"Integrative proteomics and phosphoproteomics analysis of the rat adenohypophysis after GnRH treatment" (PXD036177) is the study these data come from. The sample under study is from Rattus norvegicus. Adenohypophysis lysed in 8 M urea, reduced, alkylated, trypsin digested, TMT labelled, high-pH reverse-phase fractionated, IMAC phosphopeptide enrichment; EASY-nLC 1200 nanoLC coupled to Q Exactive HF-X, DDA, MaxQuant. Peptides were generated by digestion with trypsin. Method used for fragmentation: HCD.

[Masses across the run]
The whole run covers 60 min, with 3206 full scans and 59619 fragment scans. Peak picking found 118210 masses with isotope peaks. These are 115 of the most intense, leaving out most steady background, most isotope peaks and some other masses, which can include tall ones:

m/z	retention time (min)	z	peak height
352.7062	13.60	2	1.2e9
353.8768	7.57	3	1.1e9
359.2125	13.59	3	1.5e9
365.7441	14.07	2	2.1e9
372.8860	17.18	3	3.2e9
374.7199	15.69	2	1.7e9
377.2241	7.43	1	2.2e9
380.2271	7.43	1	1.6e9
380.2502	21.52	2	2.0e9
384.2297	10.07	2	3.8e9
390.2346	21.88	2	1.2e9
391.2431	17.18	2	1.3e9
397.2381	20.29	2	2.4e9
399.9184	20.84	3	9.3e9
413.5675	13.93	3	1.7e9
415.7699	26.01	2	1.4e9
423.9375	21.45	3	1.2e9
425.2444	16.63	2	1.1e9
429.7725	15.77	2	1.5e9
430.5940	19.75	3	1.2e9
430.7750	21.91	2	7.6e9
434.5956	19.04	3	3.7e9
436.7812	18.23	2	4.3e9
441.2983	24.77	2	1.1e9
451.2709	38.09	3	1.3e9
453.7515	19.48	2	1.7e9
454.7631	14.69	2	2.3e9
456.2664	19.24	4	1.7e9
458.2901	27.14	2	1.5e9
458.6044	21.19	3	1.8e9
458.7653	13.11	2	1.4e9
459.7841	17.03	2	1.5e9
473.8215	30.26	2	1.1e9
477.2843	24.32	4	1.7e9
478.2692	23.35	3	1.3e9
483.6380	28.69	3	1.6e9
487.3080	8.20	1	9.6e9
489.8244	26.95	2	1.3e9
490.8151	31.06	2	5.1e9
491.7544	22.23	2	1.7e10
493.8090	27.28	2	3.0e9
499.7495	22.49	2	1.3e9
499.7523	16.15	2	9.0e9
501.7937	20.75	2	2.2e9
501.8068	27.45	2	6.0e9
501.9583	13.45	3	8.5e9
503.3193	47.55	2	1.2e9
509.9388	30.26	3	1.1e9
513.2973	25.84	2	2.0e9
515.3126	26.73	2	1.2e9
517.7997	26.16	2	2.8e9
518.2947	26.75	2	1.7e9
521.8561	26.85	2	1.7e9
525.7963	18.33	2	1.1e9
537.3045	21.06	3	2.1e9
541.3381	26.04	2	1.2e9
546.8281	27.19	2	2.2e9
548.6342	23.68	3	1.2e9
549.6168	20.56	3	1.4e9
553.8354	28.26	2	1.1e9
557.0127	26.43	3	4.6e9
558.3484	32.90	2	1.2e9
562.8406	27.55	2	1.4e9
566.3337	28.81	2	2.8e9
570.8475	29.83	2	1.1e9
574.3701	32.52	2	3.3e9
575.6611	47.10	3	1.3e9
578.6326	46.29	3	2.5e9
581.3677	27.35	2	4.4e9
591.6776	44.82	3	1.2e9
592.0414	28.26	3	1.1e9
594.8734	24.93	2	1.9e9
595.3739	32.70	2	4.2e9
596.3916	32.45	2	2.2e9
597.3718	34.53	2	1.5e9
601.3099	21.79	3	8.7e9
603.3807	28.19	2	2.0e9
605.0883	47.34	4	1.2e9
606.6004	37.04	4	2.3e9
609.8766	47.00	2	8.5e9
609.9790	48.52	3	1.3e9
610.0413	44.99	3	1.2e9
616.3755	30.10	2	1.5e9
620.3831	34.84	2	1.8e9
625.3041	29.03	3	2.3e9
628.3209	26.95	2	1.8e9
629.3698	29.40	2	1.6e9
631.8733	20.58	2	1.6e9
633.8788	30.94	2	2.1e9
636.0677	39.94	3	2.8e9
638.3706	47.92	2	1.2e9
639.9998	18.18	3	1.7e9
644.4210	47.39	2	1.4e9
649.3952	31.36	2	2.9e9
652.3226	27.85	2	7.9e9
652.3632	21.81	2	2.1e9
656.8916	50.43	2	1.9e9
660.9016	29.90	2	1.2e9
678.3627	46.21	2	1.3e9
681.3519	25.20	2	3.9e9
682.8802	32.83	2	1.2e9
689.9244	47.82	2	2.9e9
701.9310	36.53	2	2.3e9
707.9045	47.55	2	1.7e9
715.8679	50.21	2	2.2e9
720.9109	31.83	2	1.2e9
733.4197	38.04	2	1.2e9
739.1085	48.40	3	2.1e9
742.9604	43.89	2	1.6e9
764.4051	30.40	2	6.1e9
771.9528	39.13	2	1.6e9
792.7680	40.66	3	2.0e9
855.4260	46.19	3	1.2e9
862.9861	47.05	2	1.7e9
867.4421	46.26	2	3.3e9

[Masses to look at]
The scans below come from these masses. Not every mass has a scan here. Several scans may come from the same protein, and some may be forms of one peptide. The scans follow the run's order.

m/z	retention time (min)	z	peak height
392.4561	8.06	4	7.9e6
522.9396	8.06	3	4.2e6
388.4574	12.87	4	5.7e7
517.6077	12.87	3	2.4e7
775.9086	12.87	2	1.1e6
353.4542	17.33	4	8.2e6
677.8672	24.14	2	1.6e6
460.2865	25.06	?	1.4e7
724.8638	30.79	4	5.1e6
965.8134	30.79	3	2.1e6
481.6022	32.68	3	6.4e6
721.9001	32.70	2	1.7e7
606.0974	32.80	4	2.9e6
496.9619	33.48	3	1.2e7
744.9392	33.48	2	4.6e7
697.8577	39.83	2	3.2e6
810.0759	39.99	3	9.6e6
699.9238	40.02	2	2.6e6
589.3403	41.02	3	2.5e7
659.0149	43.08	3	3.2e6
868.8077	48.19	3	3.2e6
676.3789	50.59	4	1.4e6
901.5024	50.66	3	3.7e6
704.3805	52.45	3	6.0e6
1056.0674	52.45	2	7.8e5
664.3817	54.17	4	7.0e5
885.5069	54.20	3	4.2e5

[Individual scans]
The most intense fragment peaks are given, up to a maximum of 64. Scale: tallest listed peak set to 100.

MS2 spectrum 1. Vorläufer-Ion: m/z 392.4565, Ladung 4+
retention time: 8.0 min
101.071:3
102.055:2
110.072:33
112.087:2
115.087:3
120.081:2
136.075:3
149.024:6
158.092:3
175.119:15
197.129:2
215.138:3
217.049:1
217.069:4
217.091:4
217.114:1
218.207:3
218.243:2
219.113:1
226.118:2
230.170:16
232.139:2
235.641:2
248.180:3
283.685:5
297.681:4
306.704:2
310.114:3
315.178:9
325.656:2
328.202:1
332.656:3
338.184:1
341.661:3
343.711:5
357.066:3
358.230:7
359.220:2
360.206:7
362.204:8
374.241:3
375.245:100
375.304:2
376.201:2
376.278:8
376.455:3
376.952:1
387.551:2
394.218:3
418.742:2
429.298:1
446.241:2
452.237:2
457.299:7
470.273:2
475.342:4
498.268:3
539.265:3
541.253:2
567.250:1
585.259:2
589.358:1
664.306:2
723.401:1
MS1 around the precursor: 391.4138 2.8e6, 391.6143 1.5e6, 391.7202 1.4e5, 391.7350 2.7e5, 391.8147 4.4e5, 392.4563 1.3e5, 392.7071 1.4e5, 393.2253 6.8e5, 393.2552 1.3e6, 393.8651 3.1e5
Peptide call: [TMT6plex]-QVHEIQSHM[Oxidation]GR
Posterior probability: 0.99
Alternative assignments: nothing close
Matched peaks:
ion	m/z
imm(H)	110.072
tag ion	230.170
y1	175.119
y3-CH4SO	315.178
b4^2	362.204
b1	358.230
b2	457.299
b3^2	297.681
imm(Q)	101.071
y1-NH3	158.092
parent-CH4SO^4	376.455
y4-CH4SO	452.237
b5^2	418.742
imm(R-NH3)	112.087
y2	232.139
imm(E)	102.055
y5-H2O	585.259
b4	723.401

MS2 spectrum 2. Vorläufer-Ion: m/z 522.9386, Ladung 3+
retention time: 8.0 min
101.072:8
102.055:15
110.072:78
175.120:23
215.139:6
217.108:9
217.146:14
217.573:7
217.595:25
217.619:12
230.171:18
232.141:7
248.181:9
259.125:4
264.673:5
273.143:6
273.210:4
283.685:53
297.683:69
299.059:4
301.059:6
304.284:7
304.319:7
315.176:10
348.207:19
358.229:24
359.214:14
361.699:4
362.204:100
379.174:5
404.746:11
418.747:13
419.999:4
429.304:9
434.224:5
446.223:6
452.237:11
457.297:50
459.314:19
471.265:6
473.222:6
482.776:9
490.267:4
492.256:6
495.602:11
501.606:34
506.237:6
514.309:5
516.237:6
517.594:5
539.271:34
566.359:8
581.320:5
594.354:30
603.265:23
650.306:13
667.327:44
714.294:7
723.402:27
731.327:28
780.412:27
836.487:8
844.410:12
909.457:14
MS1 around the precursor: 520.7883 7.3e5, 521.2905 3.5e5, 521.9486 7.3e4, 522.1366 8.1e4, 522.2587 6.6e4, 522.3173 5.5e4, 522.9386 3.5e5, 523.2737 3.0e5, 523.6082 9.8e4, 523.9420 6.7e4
Same neutral mass as scan 1, in a different charge state and at about the same time. The peaks in common include scan 1's b1, b2, b3^2, b4, b4^2, b5^2, y1 and y2.
Peptide call: [TMT6plex]-QVHEIQSHM[Oxidation]GR
Posterior probability: 0.99
Alternative assignments: nothing close
Matched peaks:
ion	m/z
b4^2	362.204
imm(H)	110.072
b3^2	297.683
b2	457.297
y6-CH4SO	667.327
y5-CH4SO	539.271
parent-CH4SO^3	501.606
b3	594.354
y6	731.327
y7-CH4SO	780.412
b4	723.402
b1	358.229
y5	603.265
y1	175.120
tag ion	230.171
imm(E)	102.055
y8-CH4SO	909.457
b5^2	418.747
y7	844.410
y4-CH4SO	452.237
y3-CH4SO	315.176
b6^2	482.776
a2	429.304
imm(Q)	101.072
b5	836.487
a3	566.359
y2	232.141
y6-NH3	714.294
y4	516.237
y3	379.174

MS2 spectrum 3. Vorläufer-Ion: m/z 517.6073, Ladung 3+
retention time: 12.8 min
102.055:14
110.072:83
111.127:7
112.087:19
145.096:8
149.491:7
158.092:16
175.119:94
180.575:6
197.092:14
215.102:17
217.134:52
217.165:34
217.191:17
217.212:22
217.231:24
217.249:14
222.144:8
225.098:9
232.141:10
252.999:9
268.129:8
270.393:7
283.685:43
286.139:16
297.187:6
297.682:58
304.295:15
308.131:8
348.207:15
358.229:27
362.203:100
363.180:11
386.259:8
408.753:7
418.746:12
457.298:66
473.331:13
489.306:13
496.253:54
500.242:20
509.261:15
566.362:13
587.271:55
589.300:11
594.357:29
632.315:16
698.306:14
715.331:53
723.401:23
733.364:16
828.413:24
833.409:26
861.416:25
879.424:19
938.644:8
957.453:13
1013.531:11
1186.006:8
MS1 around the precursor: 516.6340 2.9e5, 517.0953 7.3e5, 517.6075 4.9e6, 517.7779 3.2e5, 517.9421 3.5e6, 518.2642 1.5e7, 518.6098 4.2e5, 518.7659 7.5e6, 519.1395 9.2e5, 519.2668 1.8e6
Compared with scan 2, the neutral mass is about 15.99 Da lighter. Recurring here: scan 2's b2, b3, b3^2, b4, b4^2, b5^2, y1 and y2. Shifted by that mass: that scan's y3 to 363.180, y4 to 500.242, y5 to 587.271, y6 to 715.331, y7 to 828.413.
Peptide call: [TMT6plex]-QVHEIQSHMGR
Posterior probability: 0.99
Alternative assignments: nothing close
Matched peaks:
ion	m/z
b4^2	362.203
y1	175.119
imm(H)	110.072
b2	457.298
b3^2	297.682
y5	587.271
y6	715.331
b3	594.357
b1	358.229
y7	828.413
b4	723.401
y4	500.242
imm(R-NH3)	112.087
y1-NH3	158.092
imm(E)	102.055
y6-NH3	698.306
a3	566.362
y8	957.453
b5^2	418.746
y3	363.180
y2	232.141
internal SH	225.098

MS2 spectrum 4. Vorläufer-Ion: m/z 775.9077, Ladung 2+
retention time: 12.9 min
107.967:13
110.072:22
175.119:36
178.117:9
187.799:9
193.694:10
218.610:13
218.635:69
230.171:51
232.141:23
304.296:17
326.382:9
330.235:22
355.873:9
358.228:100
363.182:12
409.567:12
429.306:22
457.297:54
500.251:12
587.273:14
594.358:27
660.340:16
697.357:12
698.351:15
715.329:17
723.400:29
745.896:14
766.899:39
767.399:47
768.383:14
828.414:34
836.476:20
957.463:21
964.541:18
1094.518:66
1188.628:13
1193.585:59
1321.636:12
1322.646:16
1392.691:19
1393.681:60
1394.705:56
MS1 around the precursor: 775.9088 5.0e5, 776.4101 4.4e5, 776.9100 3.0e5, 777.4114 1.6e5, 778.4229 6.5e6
Same neutral mass as scan 3, at another charge and at about the same time. Shared peaks include scan 3's b4, y1, y2, y3, y5, y6, y7 and y8.
Peptide call: [TMT6plex]-QVHEIQSHMGR
Posterior probability: 0.99
Alternative assignments: nothing close
Matched peaks:
ion	m/z
b1	358.228
y9	1094.518
y10	1193.585
b2	457.297
tag ion	230.171
parent-NH3^2	767.399
parent-H2O^2	766.899
y1	175.119
y7	828.414
b4	723.400
b3	594.358
y2	232.141
a2	429.306
a1	330.235
imm(H)	110.072
y8	957.463
b5	836.476
b6	964.541
y6	715.329
b9^2	660.340
y5	587.273
b8	1188.628
y3	363.182

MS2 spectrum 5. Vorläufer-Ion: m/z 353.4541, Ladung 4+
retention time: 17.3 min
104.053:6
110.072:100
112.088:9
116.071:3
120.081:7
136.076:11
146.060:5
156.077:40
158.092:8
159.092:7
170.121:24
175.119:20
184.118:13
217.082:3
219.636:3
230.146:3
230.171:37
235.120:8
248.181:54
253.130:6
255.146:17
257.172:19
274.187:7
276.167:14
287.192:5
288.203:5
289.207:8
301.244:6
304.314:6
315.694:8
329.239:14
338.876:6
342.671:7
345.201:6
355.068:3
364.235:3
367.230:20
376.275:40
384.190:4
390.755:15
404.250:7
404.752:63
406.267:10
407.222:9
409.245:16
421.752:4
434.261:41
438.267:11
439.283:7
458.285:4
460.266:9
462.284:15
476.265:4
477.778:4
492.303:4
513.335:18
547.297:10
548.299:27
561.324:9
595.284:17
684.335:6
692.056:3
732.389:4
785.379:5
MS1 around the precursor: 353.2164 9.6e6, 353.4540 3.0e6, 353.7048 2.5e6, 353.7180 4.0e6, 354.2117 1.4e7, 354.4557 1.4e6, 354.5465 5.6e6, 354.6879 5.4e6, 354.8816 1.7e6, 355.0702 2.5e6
Peptide call: [TMT6plex]-HAMDTLHK[TMT6plex]
Posterior probability: 0.99
Alternative assignments: nothing close
Matched peaks:
ion	m/z
imm(H)	110.072
y1	376.275
tag ion	230.171
b1	367.230
y2^2	257.172
y2	513.335
b1^2	184.118
b2	438.267
b4^2	342.671
imm(M)	104.053
b4	684.335
b5	785.379
b5-H2O^2	384.190
y5^2	421.752
y4^2	364.235
b2^2	219.636

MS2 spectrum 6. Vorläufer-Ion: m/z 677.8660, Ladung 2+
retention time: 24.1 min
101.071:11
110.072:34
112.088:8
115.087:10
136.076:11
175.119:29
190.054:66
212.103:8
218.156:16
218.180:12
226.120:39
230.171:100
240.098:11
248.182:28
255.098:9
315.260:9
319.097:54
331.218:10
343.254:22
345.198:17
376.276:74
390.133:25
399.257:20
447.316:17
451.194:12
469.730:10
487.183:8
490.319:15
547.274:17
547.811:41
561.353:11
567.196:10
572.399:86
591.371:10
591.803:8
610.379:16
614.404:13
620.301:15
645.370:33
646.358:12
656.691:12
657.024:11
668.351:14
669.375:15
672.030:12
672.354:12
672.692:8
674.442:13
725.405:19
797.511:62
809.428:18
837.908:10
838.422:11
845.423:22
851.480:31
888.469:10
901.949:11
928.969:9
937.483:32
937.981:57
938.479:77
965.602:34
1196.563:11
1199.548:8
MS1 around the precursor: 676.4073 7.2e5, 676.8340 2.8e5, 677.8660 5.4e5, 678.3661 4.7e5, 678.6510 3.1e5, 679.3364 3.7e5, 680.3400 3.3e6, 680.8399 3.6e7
Peptide call: [Acetyl]-M[Oxidation]EAPAPQPVK[TMT6plex]
Posterior probability: 0.65
Alternative assignments: nothing close
Matched peaks:
ion	m/z
tag ion	230.171
y3	572.399
y1	376.276
b1	190.054
y5	797.511
b2	319.097
y7	965.602
b3	390.133
y5^2	399.257
imm(Q)	101.071
b2-CH4SO	255.098
b4	487.183

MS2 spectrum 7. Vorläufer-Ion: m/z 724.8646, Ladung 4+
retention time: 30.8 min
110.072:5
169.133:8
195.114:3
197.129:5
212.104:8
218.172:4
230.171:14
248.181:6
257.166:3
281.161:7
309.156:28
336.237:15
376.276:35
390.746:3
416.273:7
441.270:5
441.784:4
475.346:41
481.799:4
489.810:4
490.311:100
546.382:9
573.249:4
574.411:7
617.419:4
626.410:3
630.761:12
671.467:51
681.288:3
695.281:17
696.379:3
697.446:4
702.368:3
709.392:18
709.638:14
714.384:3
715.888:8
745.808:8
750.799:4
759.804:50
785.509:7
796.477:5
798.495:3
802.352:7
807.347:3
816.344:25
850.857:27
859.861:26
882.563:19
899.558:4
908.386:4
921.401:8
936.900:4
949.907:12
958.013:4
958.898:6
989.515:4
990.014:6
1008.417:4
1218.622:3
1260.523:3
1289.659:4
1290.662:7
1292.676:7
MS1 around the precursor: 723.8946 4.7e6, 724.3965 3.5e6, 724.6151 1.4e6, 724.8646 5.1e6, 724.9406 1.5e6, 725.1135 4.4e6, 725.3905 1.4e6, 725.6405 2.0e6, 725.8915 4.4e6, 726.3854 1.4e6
Peptide call: [TMT6plex]-SNSQC[Carbamidomethyl]DSHDEEISPTPPNPVVK[TMT6plex] with an M+1 precursor
Posterior probability: 0.99
Alternative assignments: nothing close
Matched peaks:
ion	m/z
y7^2	490.311
y4	671.467
b11^2	759.804
y2	475.346
y1	376.276
internal PPN	309.156
b13-H2O^2	850.857
b13^2	859.861
b12^2	816.344
y6	882.563
b10^2	695.281
y4^2	336.237
tag ion	230.171
b15-H2O^2	949.907
b9^2	630.761
internal PV-CO	169.133
internal PN	212.104
b6	921.401
y5	785.509
y3	574.411
imm(H)	110.072
internal PV	197.129
y6^2	441.784
b14^2	908.386
b11-H2O^2	750.799
b8^2	573.249
y7-NH3^2	481.799
b9	1260.523
b12-H2O^2	807.347
internal PP	195.114

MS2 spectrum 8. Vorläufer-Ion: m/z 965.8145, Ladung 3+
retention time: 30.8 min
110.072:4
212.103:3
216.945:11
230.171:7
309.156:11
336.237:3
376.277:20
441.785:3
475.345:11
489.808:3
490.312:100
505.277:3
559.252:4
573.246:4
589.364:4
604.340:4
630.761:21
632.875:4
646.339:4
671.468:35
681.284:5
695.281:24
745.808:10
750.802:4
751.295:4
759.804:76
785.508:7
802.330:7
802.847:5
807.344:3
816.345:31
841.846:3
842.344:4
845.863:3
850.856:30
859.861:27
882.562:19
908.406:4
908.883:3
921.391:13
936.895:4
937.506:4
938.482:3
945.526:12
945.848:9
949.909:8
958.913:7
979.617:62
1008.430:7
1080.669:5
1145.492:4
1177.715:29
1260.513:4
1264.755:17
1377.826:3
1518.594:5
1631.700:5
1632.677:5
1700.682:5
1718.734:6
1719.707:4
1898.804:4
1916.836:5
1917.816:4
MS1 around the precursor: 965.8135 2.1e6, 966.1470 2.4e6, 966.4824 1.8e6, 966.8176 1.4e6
Peptide call: [TMT6plex]-SNSQC[Carbamidomethyl]DSHDEEISPTPPNPVVK[TMT6plex]
Posterior probability: 0.99
Alternative assignments: nothing close
Matched peaks:
ion	m/z
y7^2	490.312
b11^2	759.804
y7	979.617
y4	671.468
b12^2	816.345
b13-H2O^2	850.856
y9	1177.715
b13^2	859.861
b10^2	695.281
b9^2	630.761
y1	376.277
y6	882.562
y10	1264.755
b6	921.391
y2	475.345
internal PPN	309.156
b15-H2O^2	949.909
tag ion	230.171
b15^2	958.913
b7	1008.430
y5	785.508
y8	1080.669
b15	1916.836
b11	1518.594
b8^2	573.246
b11-NH3^2	751.295
b9	1260.513
b4	646.339
imm(H)	110.072
b11-H2O^2	750.802
b15-H2O	1898.804
b8	1145.492
y10^2	632.875
y9^2	589.364
y6^2	441.785
internal PN	212.103
internal PPNPV	505.277
b12-H2O^2	807.344
y4^2	336.237
y11	1377.826

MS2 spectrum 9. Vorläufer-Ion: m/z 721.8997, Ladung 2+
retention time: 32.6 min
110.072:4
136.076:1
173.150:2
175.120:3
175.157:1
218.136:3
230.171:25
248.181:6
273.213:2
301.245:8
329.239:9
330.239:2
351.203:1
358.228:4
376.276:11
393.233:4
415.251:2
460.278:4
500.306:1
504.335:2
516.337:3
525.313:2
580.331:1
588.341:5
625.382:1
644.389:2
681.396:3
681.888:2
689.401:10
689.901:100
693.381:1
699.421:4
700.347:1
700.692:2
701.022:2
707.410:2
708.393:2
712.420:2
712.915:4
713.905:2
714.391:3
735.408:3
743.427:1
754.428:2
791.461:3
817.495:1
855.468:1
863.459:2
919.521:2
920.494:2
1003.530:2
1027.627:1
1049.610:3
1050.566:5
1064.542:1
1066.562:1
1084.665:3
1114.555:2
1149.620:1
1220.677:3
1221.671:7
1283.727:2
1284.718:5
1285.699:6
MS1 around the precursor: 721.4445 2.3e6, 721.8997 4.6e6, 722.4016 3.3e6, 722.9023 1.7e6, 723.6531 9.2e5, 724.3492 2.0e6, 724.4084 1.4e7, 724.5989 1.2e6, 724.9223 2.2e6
Peptide call: [TMT6plex]-VMQFQGM[Oxidation]K[TMT6plex]
Posterior probability: 0.99
Alternative assignments: nothing close
Matched peaks:
ion	m/z
parent-CH4SO^2	689.901
tag ion	230.171
y1	376.276
b1	329.239
a1	301.245
y7-CH4SO	1050.566
b3	588.341
b2	460.278
y5-CH4SO	791.461
y3-CH4SO	516.337
b4	735.408
b7-CH4SO	1003.530
b5	863.459
y7	1114.555
a4	707.410
b6	920.494
y4-CH4SO	644.389
y6-CH4SO	919.521
y4	708.393
y3	580.331
y5	855.468

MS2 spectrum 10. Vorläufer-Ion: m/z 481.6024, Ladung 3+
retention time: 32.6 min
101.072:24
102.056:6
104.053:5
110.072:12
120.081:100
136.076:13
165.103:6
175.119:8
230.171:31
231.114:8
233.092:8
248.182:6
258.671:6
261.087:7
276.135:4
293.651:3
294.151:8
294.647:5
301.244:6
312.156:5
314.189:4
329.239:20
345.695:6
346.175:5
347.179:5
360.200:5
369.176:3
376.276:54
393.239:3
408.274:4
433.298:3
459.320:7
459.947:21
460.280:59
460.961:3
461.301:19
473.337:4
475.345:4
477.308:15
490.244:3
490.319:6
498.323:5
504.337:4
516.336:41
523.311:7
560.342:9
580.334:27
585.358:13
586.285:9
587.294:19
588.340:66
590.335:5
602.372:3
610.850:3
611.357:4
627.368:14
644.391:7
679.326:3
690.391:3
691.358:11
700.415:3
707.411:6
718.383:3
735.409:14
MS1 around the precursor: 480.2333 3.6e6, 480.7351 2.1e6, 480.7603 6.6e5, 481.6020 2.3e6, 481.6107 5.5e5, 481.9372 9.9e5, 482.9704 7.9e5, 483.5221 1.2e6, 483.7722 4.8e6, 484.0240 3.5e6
The same neutral mass as scan 9, at another charge and at about the same time. The peaks in common include that scan's b1, b2, b3, b4, y1 and y3.
Peptide call: [TMT6plex]-VMQFQGM[Oxidation]K[TMT6plex]
Posterior probability: 0.99
Alternative assignments: nothing close
Matched peaks:
ion	m/z
imm(F)	120.081
b3	588.340
b2	460.280
y1	376.276
y3-CH4SO	516.336
tag ion	230.171
y3	580.334
imm(Q)	101.072
b1	329.239
b4	735.409
a3	560.342
y4-CH4SO	644.391
y2	523.311
a1	301.244
a4	707.411
imm(M)	104.053
internal QF	276.135
b4-NH3	718.383

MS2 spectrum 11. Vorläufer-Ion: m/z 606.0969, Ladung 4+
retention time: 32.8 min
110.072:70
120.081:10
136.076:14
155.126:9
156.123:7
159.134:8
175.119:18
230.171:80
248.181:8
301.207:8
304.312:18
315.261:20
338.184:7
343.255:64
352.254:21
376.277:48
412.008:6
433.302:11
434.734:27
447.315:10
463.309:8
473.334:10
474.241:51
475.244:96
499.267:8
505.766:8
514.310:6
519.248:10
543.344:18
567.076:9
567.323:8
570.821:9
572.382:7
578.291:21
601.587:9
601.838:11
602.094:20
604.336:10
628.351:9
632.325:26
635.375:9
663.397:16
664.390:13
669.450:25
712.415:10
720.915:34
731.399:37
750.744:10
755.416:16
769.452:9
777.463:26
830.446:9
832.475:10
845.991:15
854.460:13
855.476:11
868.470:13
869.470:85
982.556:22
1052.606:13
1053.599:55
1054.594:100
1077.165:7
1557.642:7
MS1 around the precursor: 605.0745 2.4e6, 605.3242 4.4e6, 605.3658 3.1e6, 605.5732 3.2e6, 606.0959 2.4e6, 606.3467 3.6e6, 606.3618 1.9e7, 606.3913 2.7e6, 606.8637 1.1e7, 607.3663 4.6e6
Peptide call: [TMT6plex]-EC[Carbamidomethyl]IVHLC[Carbamidomethyl]VAK[TMT6plex]PDRPLR
Posterior probability: 0.90
Alternative assignments: nothing close
Matched peaks:
ion	m/z
tag ion	230.171
imm(H)	110.072
b4	731.399
y10^2	720.915
b5^2	434.734
y11^2	777.463
b3	632.325
parent-NH3^4 M+1	602.094
y1	175.119
y12^2	845.991
b5	868.470
parent-NH3^4	601.838
a3	604.336
y10-NH3^2	712.415
b2	519.248
parent-H2O^4	601.587

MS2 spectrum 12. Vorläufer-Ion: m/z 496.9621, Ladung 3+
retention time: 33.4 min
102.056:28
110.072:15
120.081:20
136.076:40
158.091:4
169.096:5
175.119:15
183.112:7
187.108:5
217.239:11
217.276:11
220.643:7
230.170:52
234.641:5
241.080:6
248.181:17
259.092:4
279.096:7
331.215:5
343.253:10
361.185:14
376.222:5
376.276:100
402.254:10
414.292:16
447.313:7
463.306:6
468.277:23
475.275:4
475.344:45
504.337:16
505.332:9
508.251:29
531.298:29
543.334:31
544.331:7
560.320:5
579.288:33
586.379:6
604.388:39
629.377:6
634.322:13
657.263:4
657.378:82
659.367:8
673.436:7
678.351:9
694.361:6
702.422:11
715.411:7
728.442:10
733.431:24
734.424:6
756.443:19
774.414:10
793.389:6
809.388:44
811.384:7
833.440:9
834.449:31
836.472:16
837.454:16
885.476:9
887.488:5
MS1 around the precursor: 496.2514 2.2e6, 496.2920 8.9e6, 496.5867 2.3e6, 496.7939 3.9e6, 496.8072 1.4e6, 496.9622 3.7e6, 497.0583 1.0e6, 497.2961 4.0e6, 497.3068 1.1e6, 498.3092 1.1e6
Peptide call: [TMT6plex]-IAENVEEVK[TMT6plex]
Posterior probability: 0.99
Alternative assignments: nothing close
Matched peaks:
ion	m/z
y1	376.276
b4	657.378
tag ion	230.170
y2	475.344
y3	604.388
b3	543.334
imm(E)	102.056
y4	733.431
b5	756.443
b2	414.292
b1	343.253
y4-H2O	715.411
y3-H2O	586.379
Another precursor seems to contribute: [TMT6plex]-TAEYDVAFGER, charge 3, m/z 496.25; its peaks: y1 175.119, y3 361.185, b2 402.254, y4 508.251, b3 531.298, y5 579.288, b4 694.361, y7 793.389, b5 809.388

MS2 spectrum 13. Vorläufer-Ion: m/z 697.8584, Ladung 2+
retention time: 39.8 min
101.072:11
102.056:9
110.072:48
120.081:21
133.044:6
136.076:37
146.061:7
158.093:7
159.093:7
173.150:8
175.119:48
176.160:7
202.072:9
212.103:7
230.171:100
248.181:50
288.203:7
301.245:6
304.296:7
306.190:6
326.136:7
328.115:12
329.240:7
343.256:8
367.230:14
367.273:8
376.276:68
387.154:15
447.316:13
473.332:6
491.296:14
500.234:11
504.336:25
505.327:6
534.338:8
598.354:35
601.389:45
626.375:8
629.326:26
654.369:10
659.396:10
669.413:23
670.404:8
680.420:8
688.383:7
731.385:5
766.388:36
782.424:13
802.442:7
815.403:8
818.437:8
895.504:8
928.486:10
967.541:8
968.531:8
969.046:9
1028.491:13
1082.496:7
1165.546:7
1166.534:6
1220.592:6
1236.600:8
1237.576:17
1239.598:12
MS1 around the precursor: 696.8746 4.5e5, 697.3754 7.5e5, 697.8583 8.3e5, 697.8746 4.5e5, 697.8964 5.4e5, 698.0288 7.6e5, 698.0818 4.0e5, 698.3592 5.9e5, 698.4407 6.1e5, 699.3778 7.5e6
Peptide call: [TMT6plex]-HFDWLYER
Posterior probability: 0.98
Alternative assignments: nothing close
Matched peaks:
ion	m/z
tag ion	230.171
imm(H)	110.072
y1	175.119
imm(Y)	136.076
y5	766.388
b3	629.326
imm(F)	120.081
b1	367.230
y7	1028.491
b5	928.486
imm(E)	102.056
b4	815.403
imm(W)	159.093
y1-NH3	158.093
b7	1220.592

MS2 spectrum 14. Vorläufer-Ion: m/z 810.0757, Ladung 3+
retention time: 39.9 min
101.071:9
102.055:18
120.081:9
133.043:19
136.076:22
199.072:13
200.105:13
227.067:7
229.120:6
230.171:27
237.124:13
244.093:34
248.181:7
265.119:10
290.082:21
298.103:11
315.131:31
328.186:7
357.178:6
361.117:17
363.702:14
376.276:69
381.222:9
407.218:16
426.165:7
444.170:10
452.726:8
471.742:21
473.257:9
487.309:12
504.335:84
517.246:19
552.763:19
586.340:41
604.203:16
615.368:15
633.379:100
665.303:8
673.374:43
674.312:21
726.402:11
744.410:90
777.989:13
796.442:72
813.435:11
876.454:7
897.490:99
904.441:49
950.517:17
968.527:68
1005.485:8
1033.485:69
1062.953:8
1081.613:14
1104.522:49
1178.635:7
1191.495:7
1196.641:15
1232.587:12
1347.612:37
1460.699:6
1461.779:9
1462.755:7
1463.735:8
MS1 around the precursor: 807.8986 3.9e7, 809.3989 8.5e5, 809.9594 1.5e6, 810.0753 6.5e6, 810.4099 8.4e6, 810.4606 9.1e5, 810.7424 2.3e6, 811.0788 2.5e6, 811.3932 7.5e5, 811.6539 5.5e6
Peptide call: [TMT6plex]-ENLSAC[Carbamidomethyl]EAQDLATYEQK[TMT6plex]
Posterior probability: 0.99
Alternative assignments: nothing close
Matched peaks:
ion	m/z
y3	633.379
y5	897.490
b5	744.410
y2	504.335
y4	796.442
b7	1033.485
y1	376.276
y6	968.527
b6	904.441
b8	1104.522
b4	673.374
b3	586.340
b10	1347.612
internal QD	244.093
internal AQD	315.131
tag ion	230.171
imm(Y)	136.076
internal C[Carbamidomethyl]E	290.082
imm(C(cam))	133.043
imm(E)	102.055
y6-H2O	950.517
internal AC[Carbamidomethyl]E	361.117
y8	1196.641
y3-H2O	615.368
y7	1081.613
internal TY-CO	237.124
internal AQ	200.105
b9	1232.587
y2-NH3	487.309
b5-H2O	726.402
internal EAQD	444.170
internal TY	265.119
b2	473.257
imm(Q)	101.071
a7	1005.485
y8-H2O	1178.635
b11	1460.699
internal QDL	357.178
internal DL	229.120

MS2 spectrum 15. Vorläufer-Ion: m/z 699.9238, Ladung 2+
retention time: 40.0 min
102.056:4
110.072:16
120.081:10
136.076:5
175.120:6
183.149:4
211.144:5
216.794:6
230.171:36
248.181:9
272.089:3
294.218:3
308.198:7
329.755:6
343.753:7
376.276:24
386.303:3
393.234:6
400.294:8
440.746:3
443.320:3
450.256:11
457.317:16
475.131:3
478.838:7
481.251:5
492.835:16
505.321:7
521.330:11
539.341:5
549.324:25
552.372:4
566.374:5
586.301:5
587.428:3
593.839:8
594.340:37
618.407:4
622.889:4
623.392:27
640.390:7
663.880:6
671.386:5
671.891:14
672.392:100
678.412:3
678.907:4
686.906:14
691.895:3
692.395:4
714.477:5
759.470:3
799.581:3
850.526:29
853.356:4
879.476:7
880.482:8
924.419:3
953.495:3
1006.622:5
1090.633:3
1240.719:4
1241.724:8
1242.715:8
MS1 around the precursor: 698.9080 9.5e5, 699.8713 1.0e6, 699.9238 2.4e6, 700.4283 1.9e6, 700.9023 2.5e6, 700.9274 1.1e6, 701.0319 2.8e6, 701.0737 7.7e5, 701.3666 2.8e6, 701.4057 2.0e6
Peptide call: [TMT6plex]-YGVPITYK[TMT6plex]
Posterior probability: 0.99
Alternative assignments: nothing close
Matched peaks:
ion	m/z
tag ion	230.171
y5	850.526
b3	549.324
y1	376.276
b2	450.256
a3	521.330
y3	640.390
b1	393.234
imm(Y)	136.076
y2	539.341
y7	1006.622
b5	759.470

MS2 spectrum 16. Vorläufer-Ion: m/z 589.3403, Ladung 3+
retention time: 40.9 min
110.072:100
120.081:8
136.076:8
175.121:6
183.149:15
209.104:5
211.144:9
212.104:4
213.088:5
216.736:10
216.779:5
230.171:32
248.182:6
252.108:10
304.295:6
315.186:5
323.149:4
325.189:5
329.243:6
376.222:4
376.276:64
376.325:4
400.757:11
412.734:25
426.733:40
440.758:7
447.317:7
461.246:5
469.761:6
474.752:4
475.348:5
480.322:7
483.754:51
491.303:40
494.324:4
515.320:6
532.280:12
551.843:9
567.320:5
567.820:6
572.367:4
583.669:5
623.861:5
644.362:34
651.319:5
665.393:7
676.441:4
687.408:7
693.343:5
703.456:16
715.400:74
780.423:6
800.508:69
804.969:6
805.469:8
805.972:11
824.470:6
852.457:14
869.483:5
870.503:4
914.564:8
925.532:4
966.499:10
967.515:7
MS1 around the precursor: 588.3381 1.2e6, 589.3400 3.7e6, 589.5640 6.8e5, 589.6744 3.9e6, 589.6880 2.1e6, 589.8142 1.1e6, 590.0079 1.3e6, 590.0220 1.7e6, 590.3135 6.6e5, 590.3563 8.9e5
Peptide call: [TMT6plex]-VWEAHNPLVDK[TMT6plex]
Posterior probability: 0.99
Alternative assignments: nothing close
Matched peaks:
ion	m/z
imm(H)	110.072
b4	715.400
y5	800.508
y1	376.276
b6^2	483.754
y2	491.303
b5^2	426.733
b3	644.362
tag ion	230.171
y4	703.456
internal PL-CO	183.149
b5	852.457
b7^2	532.280
y5^2	400.757
internal HN	252.108
b6	966.499
internal PL	211.144
a4	687.408
b1	329.243
b2	515.320
internal AH	209.104
parent-NH3^3	583.669
internal NPL	325.189
b6-H2O^2	474.752
internal AHN	323.149
y3-H2O	572.367
internal NP	212.104

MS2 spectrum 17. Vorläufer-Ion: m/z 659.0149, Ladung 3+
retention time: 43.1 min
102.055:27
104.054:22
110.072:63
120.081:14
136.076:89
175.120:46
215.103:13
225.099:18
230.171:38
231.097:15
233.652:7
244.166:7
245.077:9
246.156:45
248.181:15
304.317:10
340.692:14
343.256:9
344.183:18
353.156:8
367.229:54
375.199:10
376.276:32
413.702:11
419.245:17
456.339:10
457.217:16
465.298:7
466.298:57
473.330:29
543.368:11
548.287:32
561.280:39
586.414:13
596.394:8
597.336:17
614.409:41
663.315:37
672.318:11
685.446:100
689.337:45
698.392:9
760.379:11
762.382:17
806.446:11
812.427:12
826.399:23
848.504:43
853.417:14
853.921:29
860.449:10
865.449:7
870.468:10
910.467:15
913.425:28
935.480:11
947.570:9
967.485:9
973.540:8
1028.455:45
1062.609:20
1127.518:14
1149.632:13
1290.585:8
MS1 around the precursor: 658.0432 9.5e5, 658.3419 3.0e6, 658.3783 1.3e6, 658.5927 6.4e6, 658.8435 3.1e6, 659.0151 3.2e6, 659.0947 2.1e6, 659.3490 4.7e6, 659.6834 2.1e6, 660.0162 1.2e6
Peptide call: [TMT6plex]-LLSAAYVDSHQWEAR
Posterior probability: 0.99
Alternative assignments: nothing close
Matched peaks:
ion	m/z
b5	685.446
imm(Y)	136.076
imm(H)	110.072
y1	175.120
y2	246.156
y8	1028.455
y5	689.337
b6	848.504
b4	614.409
y4	561.280
tag ion	230.171
y7	913.425
imm(E)	102.055
y6	826.399
b8	1062.609
internal SH	225.099
y7^2	457.217
y9	1127.518
a4	586.414
b9	1149.632
internal VD	215.103
b3	543.368
y6^2	413.702
y5-NH3	672.318
y3	375.199
b2	456.339
b1	343.256
b7	947.570
y10	1290.585
b4-H2O	596.394
internal SHQ	353.156
b13^2	865.449

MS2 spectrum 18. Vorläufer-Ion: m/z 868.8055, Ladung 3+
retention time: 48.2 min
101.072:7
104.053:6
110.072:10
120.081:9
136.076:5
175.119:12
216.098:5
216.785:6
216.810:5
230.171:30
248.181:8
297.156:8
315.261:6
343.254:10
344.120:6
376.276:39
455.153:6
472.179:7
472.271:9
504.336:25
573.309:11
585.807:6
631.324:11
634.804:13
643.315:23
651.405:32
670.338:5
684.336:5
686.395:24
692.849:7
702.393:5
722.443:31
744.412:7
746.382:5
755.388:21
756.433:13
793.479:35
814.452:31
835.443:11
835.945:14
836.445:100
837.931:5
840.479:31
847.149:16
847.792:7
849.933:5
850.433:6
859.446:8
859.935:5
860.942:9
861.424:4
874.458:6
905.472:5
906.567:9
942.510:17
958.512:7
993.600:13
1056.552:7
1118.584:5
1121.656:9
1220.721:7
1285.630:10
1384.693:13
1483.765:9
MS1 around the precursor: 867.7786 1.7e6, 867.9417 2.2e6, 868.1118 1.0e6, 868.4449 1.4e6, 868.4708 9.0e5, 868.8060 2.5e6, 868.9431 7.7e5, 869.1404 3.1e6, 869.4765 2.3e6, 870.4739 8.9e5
Peptide call: [TMT6plex]-VEDIQQNNDVVQSLAAFQK[TMT6plex]
Posterior probability: 0.99
Alternative assignments: nothing close
Matched peaks:
ion	m/z
y1	376.276
y5	793.479
y3	651.405
y4	722.443
b5	814.452
tag ion	230.171
y2	504.336
b4	686.395
b6	942.510
y7	993.600
b10	1384.693
b3	573.309
b9	1285.630
imm(F)	120.081
y8	1121.656
b11	1483.765
y6	906.567
imm(Q)	101.072
internal QNND	472.179
y9	1220.721
b7	1056.552
internal NND	344.120

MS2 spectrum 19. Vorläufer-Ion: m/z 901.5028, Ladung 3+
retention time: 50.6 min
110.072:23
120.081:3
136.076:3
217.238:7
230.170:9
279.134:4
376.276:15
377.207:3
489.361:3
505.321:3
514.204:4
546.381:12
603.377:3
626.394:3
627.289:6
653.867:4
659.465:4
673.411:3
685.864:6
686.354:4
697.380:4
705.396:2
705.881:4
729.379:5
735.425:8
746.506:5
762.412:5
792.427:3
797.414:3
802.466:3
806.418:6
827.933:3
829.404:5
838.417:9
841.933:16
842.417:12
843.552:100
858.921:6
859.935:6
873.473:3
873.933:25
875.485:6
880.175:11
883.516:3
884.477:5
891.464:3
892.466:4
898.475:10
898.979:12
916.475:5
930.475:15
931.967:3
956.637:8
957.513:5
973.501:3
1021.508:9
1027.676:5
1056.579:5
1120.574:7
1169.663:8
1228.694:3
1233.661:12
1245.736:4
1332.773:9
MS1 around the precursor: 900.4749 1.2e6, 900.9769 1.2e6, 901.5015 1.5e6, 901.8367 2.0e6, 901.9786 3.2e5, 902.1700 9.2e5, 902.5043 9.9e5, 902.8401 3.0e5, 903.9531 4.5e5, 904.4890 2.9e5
Peptide call: [TMT6plex]-M[Oxidation]LISSEDVLHSW[Dioxidation]AIPSLGLK[TMT6plex]
Posterior probability: 0.90
Alternative assignments: nothing close
Matched peaks:
ion	m/z
y6	843.552
b13^2	873.933
imm(H)	110.072
y1	376.276
b14^2	930.475
y3	546.381
b9	1233.661
b12^2	838.417
y10	1332.773
tag ion	230.170
b7	1021.508
b9-CH4SO	1169.663
y7	956.637
y11^2	735.425
b8	1120.574
b10^2	685.864
y8	1027.676
y5	746.506
b11^2	729.379
b12-H2O^2	829.404
b8-CH4SO	1056.579
b7-CH4SO	957.513
y4	659.465
y9	1245.736
internal HSW[Dioxidation]A	514.204
y2	489.361
b3	603.377
b1	377.207

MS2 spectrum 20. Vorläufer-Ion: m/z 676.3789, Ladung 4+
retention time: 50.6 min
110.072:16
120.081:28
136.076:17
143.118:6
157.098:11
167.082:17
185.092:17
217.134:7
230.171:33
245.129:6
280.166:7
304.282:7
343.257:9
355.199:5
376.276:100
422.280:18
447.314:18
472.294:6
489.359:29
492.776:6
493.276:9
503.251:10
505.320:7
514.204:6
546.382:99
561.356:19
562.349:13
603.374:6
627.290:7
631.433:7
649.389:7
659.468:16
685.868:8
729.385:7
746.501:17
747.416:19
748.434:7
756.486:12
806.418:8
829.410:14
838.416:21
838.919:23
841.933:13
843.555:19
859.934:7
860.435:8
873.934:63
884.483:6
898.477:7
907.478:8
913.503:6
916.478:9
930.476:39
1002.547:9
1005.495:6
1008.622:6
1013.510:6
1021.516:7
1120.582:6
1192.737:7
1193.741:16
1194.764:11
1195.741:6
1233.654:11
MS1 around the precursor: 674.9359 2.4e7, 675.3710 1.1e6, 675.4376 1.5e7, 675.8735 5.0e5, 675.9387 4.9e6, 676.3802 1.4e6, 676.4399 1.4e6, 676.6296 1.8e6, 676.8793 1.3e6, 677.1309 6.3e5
Same neutral mass as scan 19, in a different charge state and at about the same time. Shared peaks include that scan's b13^2, b14^2, y1, y2, y3, y4, y5 and y6.
Peptide call: [TMT6plex]-M[Oxidation]LISSEDVLHSW[Dioxidation]AIPSLGLK[TMT6plex]
Posterior probability: 0.90
Alternative assignments: nothing close
Matched peaks:
ion	m/z
y1	376.276
y3	546.382
b13^2	873.934
b14^2	930.476
tag ion	230.171
y2	489.359
b12^2 M+1	838.919
b12^2	838.416
y6	843.555
y6^2	422.280
y5	746.501
internal PS-H2O	167.082
internal PS	185.092
y4	659.468
imm(H)	110.072
b12-H2O^2	829.410
b9	1233.654
internal PS-CO	157.098
b10^2	685.868
b7	1021.516
b11^2	729.385
b8	1120.582
b16-H2O^2	1013.510
b3	603.374
internal HSW[Dioxidation]A	514.204
internal PSLG	355.199

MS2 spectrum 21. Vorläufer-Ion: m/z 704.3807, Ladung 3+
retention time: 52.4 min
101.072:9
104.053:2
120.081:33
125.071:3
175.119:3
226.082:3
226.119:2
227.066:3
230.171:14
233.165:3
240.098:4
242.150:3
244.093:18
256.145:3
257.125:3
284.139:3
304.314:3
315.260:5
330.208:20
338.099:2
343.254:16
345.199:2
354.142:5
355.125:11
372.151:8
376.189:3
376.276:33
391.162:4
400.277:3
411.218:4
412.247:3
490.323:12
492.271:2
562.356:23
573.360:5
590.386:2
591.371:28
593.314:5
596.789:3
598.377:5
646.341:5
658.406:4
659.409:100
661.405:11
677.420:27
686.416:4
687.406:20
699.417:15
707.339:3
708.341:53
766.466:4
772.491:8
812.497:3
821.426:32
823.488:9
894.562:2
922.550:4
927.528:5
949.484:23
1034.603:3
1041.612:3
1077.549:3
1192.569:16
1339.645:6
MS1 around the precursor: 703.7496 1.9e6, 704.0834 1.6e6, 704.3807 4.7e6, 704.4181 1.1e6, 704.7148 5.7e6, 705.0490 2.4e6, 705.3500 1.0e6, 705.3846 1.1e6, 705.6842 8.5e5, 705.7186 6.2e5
Peptide call: [TMT6plex]-DFTDIQQDFLPWK[TMT6plex]
Posterior probability: 0.99
Alternative assignments: nothing close
Matched peaks:
ion	m/z
y3	659.409
b4	708.341
imm(F)	120.081
y1	376.276
b5	821.426
b6	949.484
y2	562.356
y3^2	330.208
internal QD	244.093
b8	1192.569
tag ion	230.171
imm(Q)	101.072
y4	772.491
internal QQD	372.151
b9	1339.645
b3	593.314
internal QDF	391.162
internal PW-CO	256.145
internal IQ	242.150
b7	1077.549
internal PW	284.139
internal QQ	257.125
internal DFL	376.189
b1	345.199
b2	492.271
Another precursor seems to contribute: [TMT6plex]-VAPTPAGVFIDIPISNIR, charge 3, m/z 703.75; its peaks: y1 175.119, b2 400.277, b4 598.377, y6 699.417, b6 766.466, y7 812.497, b7 823.488, y8 927.528

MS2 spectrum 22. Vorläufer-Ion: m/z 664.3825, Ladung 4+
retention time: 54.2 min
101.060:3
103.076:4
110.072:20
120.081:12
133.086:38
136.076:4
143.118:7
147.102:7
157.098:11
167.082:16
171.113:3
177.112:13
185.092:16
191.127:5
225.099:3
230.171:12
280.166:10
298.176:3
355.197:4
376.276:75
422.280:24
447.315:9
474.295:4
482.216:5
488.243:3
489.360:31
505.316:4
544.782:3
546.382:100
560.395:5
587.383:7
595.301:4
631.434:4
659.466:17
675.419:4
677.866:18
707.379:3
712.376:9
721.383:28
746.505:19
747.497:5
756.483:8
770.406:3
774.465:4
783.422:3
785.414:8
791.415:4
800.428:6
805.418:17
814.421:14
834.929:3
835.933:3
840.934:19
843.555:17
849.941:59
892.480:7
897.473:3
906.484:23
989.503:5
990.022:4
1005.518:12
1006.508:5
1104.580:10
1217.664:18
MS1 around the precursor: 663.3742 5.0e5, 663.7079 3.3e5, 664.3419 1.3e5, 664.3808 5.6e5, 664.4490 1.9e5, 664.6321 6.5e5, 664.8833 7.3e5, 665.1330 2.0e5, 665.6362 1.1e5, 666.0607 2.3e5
Relative to scan 20, this peptide measures about 47.99 Da lighter. Shared peaks include scan 20's y1, y2, y3, y4, y5, y6 and y6^2. Shifted by that mass, divided by the ion's charge: that scan's b12^2 to 814.421, b13^2 to 849.941, b14^2 to 906.484.
Peptide call: [TMT6plex]-MLISSEDVLHSWAIPSLGLK[TMT6plex]
Posterior probability: 0.99
Alternative assignments: nothing close
Matched peaks:
ion	m/z
y3	546.382
y1	376.276
b13^2	849.941
y2	489.360
b11^2	721.383
y6^2	422.280
b14^2	906.484
imm(H)	110.072
y5	746.505
b13-H2O^2	840.934
b10^2	677.866
b9	1217.664
y6	843.555
y4	659.466
b12-H2O^2	805.418
internal PS	185.092
internal PS-H2O	167.082
b12^2	814.421
tag ion	230.171
b7	1005.518
internal PS-CO	157.098
internal IPS-H2O	280.166
b8	1104.580
b11-H2O^2	712.376
b3	587.383
internal LG-CO	143.118
internal HSWA	482.216
internal PSLG	355.197
b2	474.295
internal HS	225.099
b14-H2O^2	897.473
internal LG	171.113
internal IPS	298.176

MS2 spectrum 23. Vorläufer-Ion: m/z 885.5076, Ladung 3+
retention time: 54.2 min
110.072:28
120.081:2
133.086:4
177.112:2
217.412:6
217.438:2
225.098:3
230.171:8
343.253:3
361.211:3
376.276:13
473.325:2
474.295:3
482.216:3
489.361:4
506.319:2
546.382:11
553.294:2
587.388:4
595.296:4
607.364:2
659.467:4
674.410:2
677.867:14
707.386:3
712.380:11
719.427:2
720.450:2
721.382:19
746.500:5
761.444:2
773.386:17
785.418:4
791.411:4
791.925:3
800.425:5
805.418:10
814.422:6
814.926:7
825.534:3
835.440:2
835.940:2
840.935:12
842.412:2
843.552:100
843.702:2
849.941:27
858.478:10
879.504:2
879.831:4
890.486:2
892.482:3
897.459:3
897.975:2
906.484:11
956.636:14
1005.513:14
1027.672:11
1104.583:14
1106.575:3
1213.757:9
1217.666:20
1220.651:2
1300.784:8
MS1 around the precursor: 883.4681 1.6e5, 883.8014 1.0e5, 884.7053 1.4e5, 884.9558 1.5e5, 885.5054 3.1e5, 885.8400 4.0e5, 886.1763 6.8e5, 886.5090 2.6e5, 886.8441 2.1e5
The same neutral mass as scan 22, at another charge and at about the same time. Recurring here: that scan's b13^2, b14^2, y1, y2, y3, y4, y5 and y6.
Peptide call: [TMT6plex]-MLISSEDVLHSWAIPSLGLK[TMT6plex]
Posterior probability: 0.99
Alternative assignments: nothing close
Matched peaks:
ion	m/z
y6	843.552
imm(H)	110.072
b13^2	849.941
b9	1217.666
b11^2	721.382
y7	956.636
b10^2	677.867
b8	1104.583
b7	1005.513
y1	376.276
b13-H2O^2	840.935
y8	1027.672
y3	546.382
b11-H2O^2	712.380
b14^2	906.484
b12-H2O^2	805.418
y9	1213.757
y10	1300.784
tag ion	230.171
b12^2 M+1	814.926
b12^2	814.422
y5	746.500
y4	659.467
parent-NH3^3	879.831
y2	489.361
internal HS	225.098
internal HSWA	482.216
b1	361.211
y6-H2O	825.534
b2	474.295
b4	674.410
parent-H2O^3	879.504
b6	890.486
y11^2	719.427
b5	761.444

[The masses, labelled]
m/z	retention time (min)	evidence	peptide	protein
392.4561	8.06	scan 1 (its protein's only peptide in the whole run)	[TMT6plex]-QVHEIQSHM[Oxidation]GR	Gosr2 (rests on one peptide)
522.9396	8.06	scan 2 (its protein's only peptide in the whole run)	[TMT6plex]-QVHEIQSHM[Oxidation]GR	Gosr2 (rests on one peptide)
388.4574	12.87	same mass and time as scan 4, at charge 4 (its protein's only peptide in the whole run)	[TMT6plex]-QVHEIQSHMGR	Gosr2 (rests on one peptide)
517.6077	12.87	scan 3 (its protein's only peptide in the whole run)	[TMT6plex]-QVHEIQSHMGR	Gosr2 (rests on one peptide)
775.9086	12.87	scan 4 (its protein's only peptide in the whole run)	[TMT6plex]-QVHEIQSHMGR	Gosr2 (rests on one peptide)
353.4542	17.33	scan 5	[TMT6plex]-HAMDTLHK[TMT6plex]	Mta1
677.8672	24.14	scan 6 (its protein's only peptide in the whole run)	[Acetyl]-M[Oxidation]EAPAPQPVK[TMT6plex] (uncertain)	Zfp444, if the peptide is right (rests on one peptide)
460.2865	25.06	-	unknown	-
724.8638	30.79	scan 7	[TMT6plex]-SNSQC[Carbamidomethyl]DSHDEEISPTPPNPVVK[TMT6plex] with an M+1 precursor	Prkar1b
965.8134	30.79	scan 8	[TMT6plex]-SNSQC[Carbamidomethyl]DSHDEEISPTPPNPVVK[TMT6plex]	Prkar1b
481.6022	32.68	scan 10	[TMT6plex]-VMQFQGM[Oxidation]K[TMT6plex]	Lgmn
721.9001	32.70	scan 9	[TMT6plex]-VMQFQGM[Oxidation]K[TMT6plex]	Lgmn
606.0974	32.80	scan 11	[TMT6plex]-EC[Carbamidomethyl]IVHLC[Carbamidomethyl]VAK[TMT6plex]PDRPLR	Prkar1b
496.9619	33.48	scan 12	[TMT6plex]-IAENVEEVK[TMT6plex]	Stx1a
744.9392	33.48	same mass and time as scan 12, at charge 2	[TMT6plex]-IAENVEEVK[TMT6plex]	Stx1a
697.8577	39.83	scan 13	[TMT6plex]-HFDWLYER	Snx9
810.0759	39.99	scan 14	[TMT6plex]-ENLSAC[Carbamidomethyl]EAQDLATYEQK[TMT6plex]	Mrps27
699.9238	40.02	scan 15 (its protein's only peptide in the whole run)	[TMT6plex]-YGVPITYK[TMT6plex]	Nek1 (rests on one peptide)
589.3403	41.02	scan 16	[TMT6plex]-VWEAHNPLVDK[TMT6plex]	Mta1
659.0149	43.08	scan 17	[TMT6plex]-LLSAAYVDSHQWEAR	Mrps27
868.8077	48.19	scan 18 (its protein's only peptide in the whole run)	[TMT6plex]-VEDIQQNNDVVQSLAAFQK[TMT6plex]	Bfar (rests on one peptide)
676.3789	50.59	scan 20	[TMT6plex]-M[Oxidation]LISSEDVLHSW[Dioxidation]AIPSLGLK[TMT6plex]	a variant or close relative of Mt-co2
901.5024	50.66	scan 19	[TMT6plex]-M[Oxidation]LISSEDVLHSW[Dioxidation]AIPSLGLK[TMT6plex]	a variant or close relative of Mt-co2
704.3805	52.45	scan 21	[TMT6plex]-DFTDIQQDFLPWK[TMT6plex]	Mta1
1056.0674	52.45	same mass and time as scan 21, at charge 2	[TMT6plex]-DFTDIQQDFLPWK[TMT6plex]	Mta1
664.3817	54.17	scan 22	[TMT6plex]-MLISSEDVLHSWAIPSLGLK[TMT6plex]	a variant or close relative of Mt-co2
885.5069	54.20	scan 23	[TMT6plex]-MLISSEDVLHSWAIPSLGLK[TMT6plex]	a variant or close relative of Mt-co2

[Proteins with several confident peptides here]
- Scans 5, 16 and 21: 3 peptides of Metastasis-associated protein MTA1 (Mta1, Q62599). These scans cover residues 198-208, 253-260 and 306-318 of its 703 residues.
- Scans 7, 8 and 11: 2 peptides of cAMP-dependent protein kinase type I-beta regulatory subunit (Prkar1b, P81377). These scans cover residues 33-48 and 71-92 of its 381 residues.
- Scans 14 and 17: 2 peptides of Small ribosomal subunit protein mS27 (Mrps27, D4A3E8). These scans cover residues 29-43 and 363-379 of its 415 residues.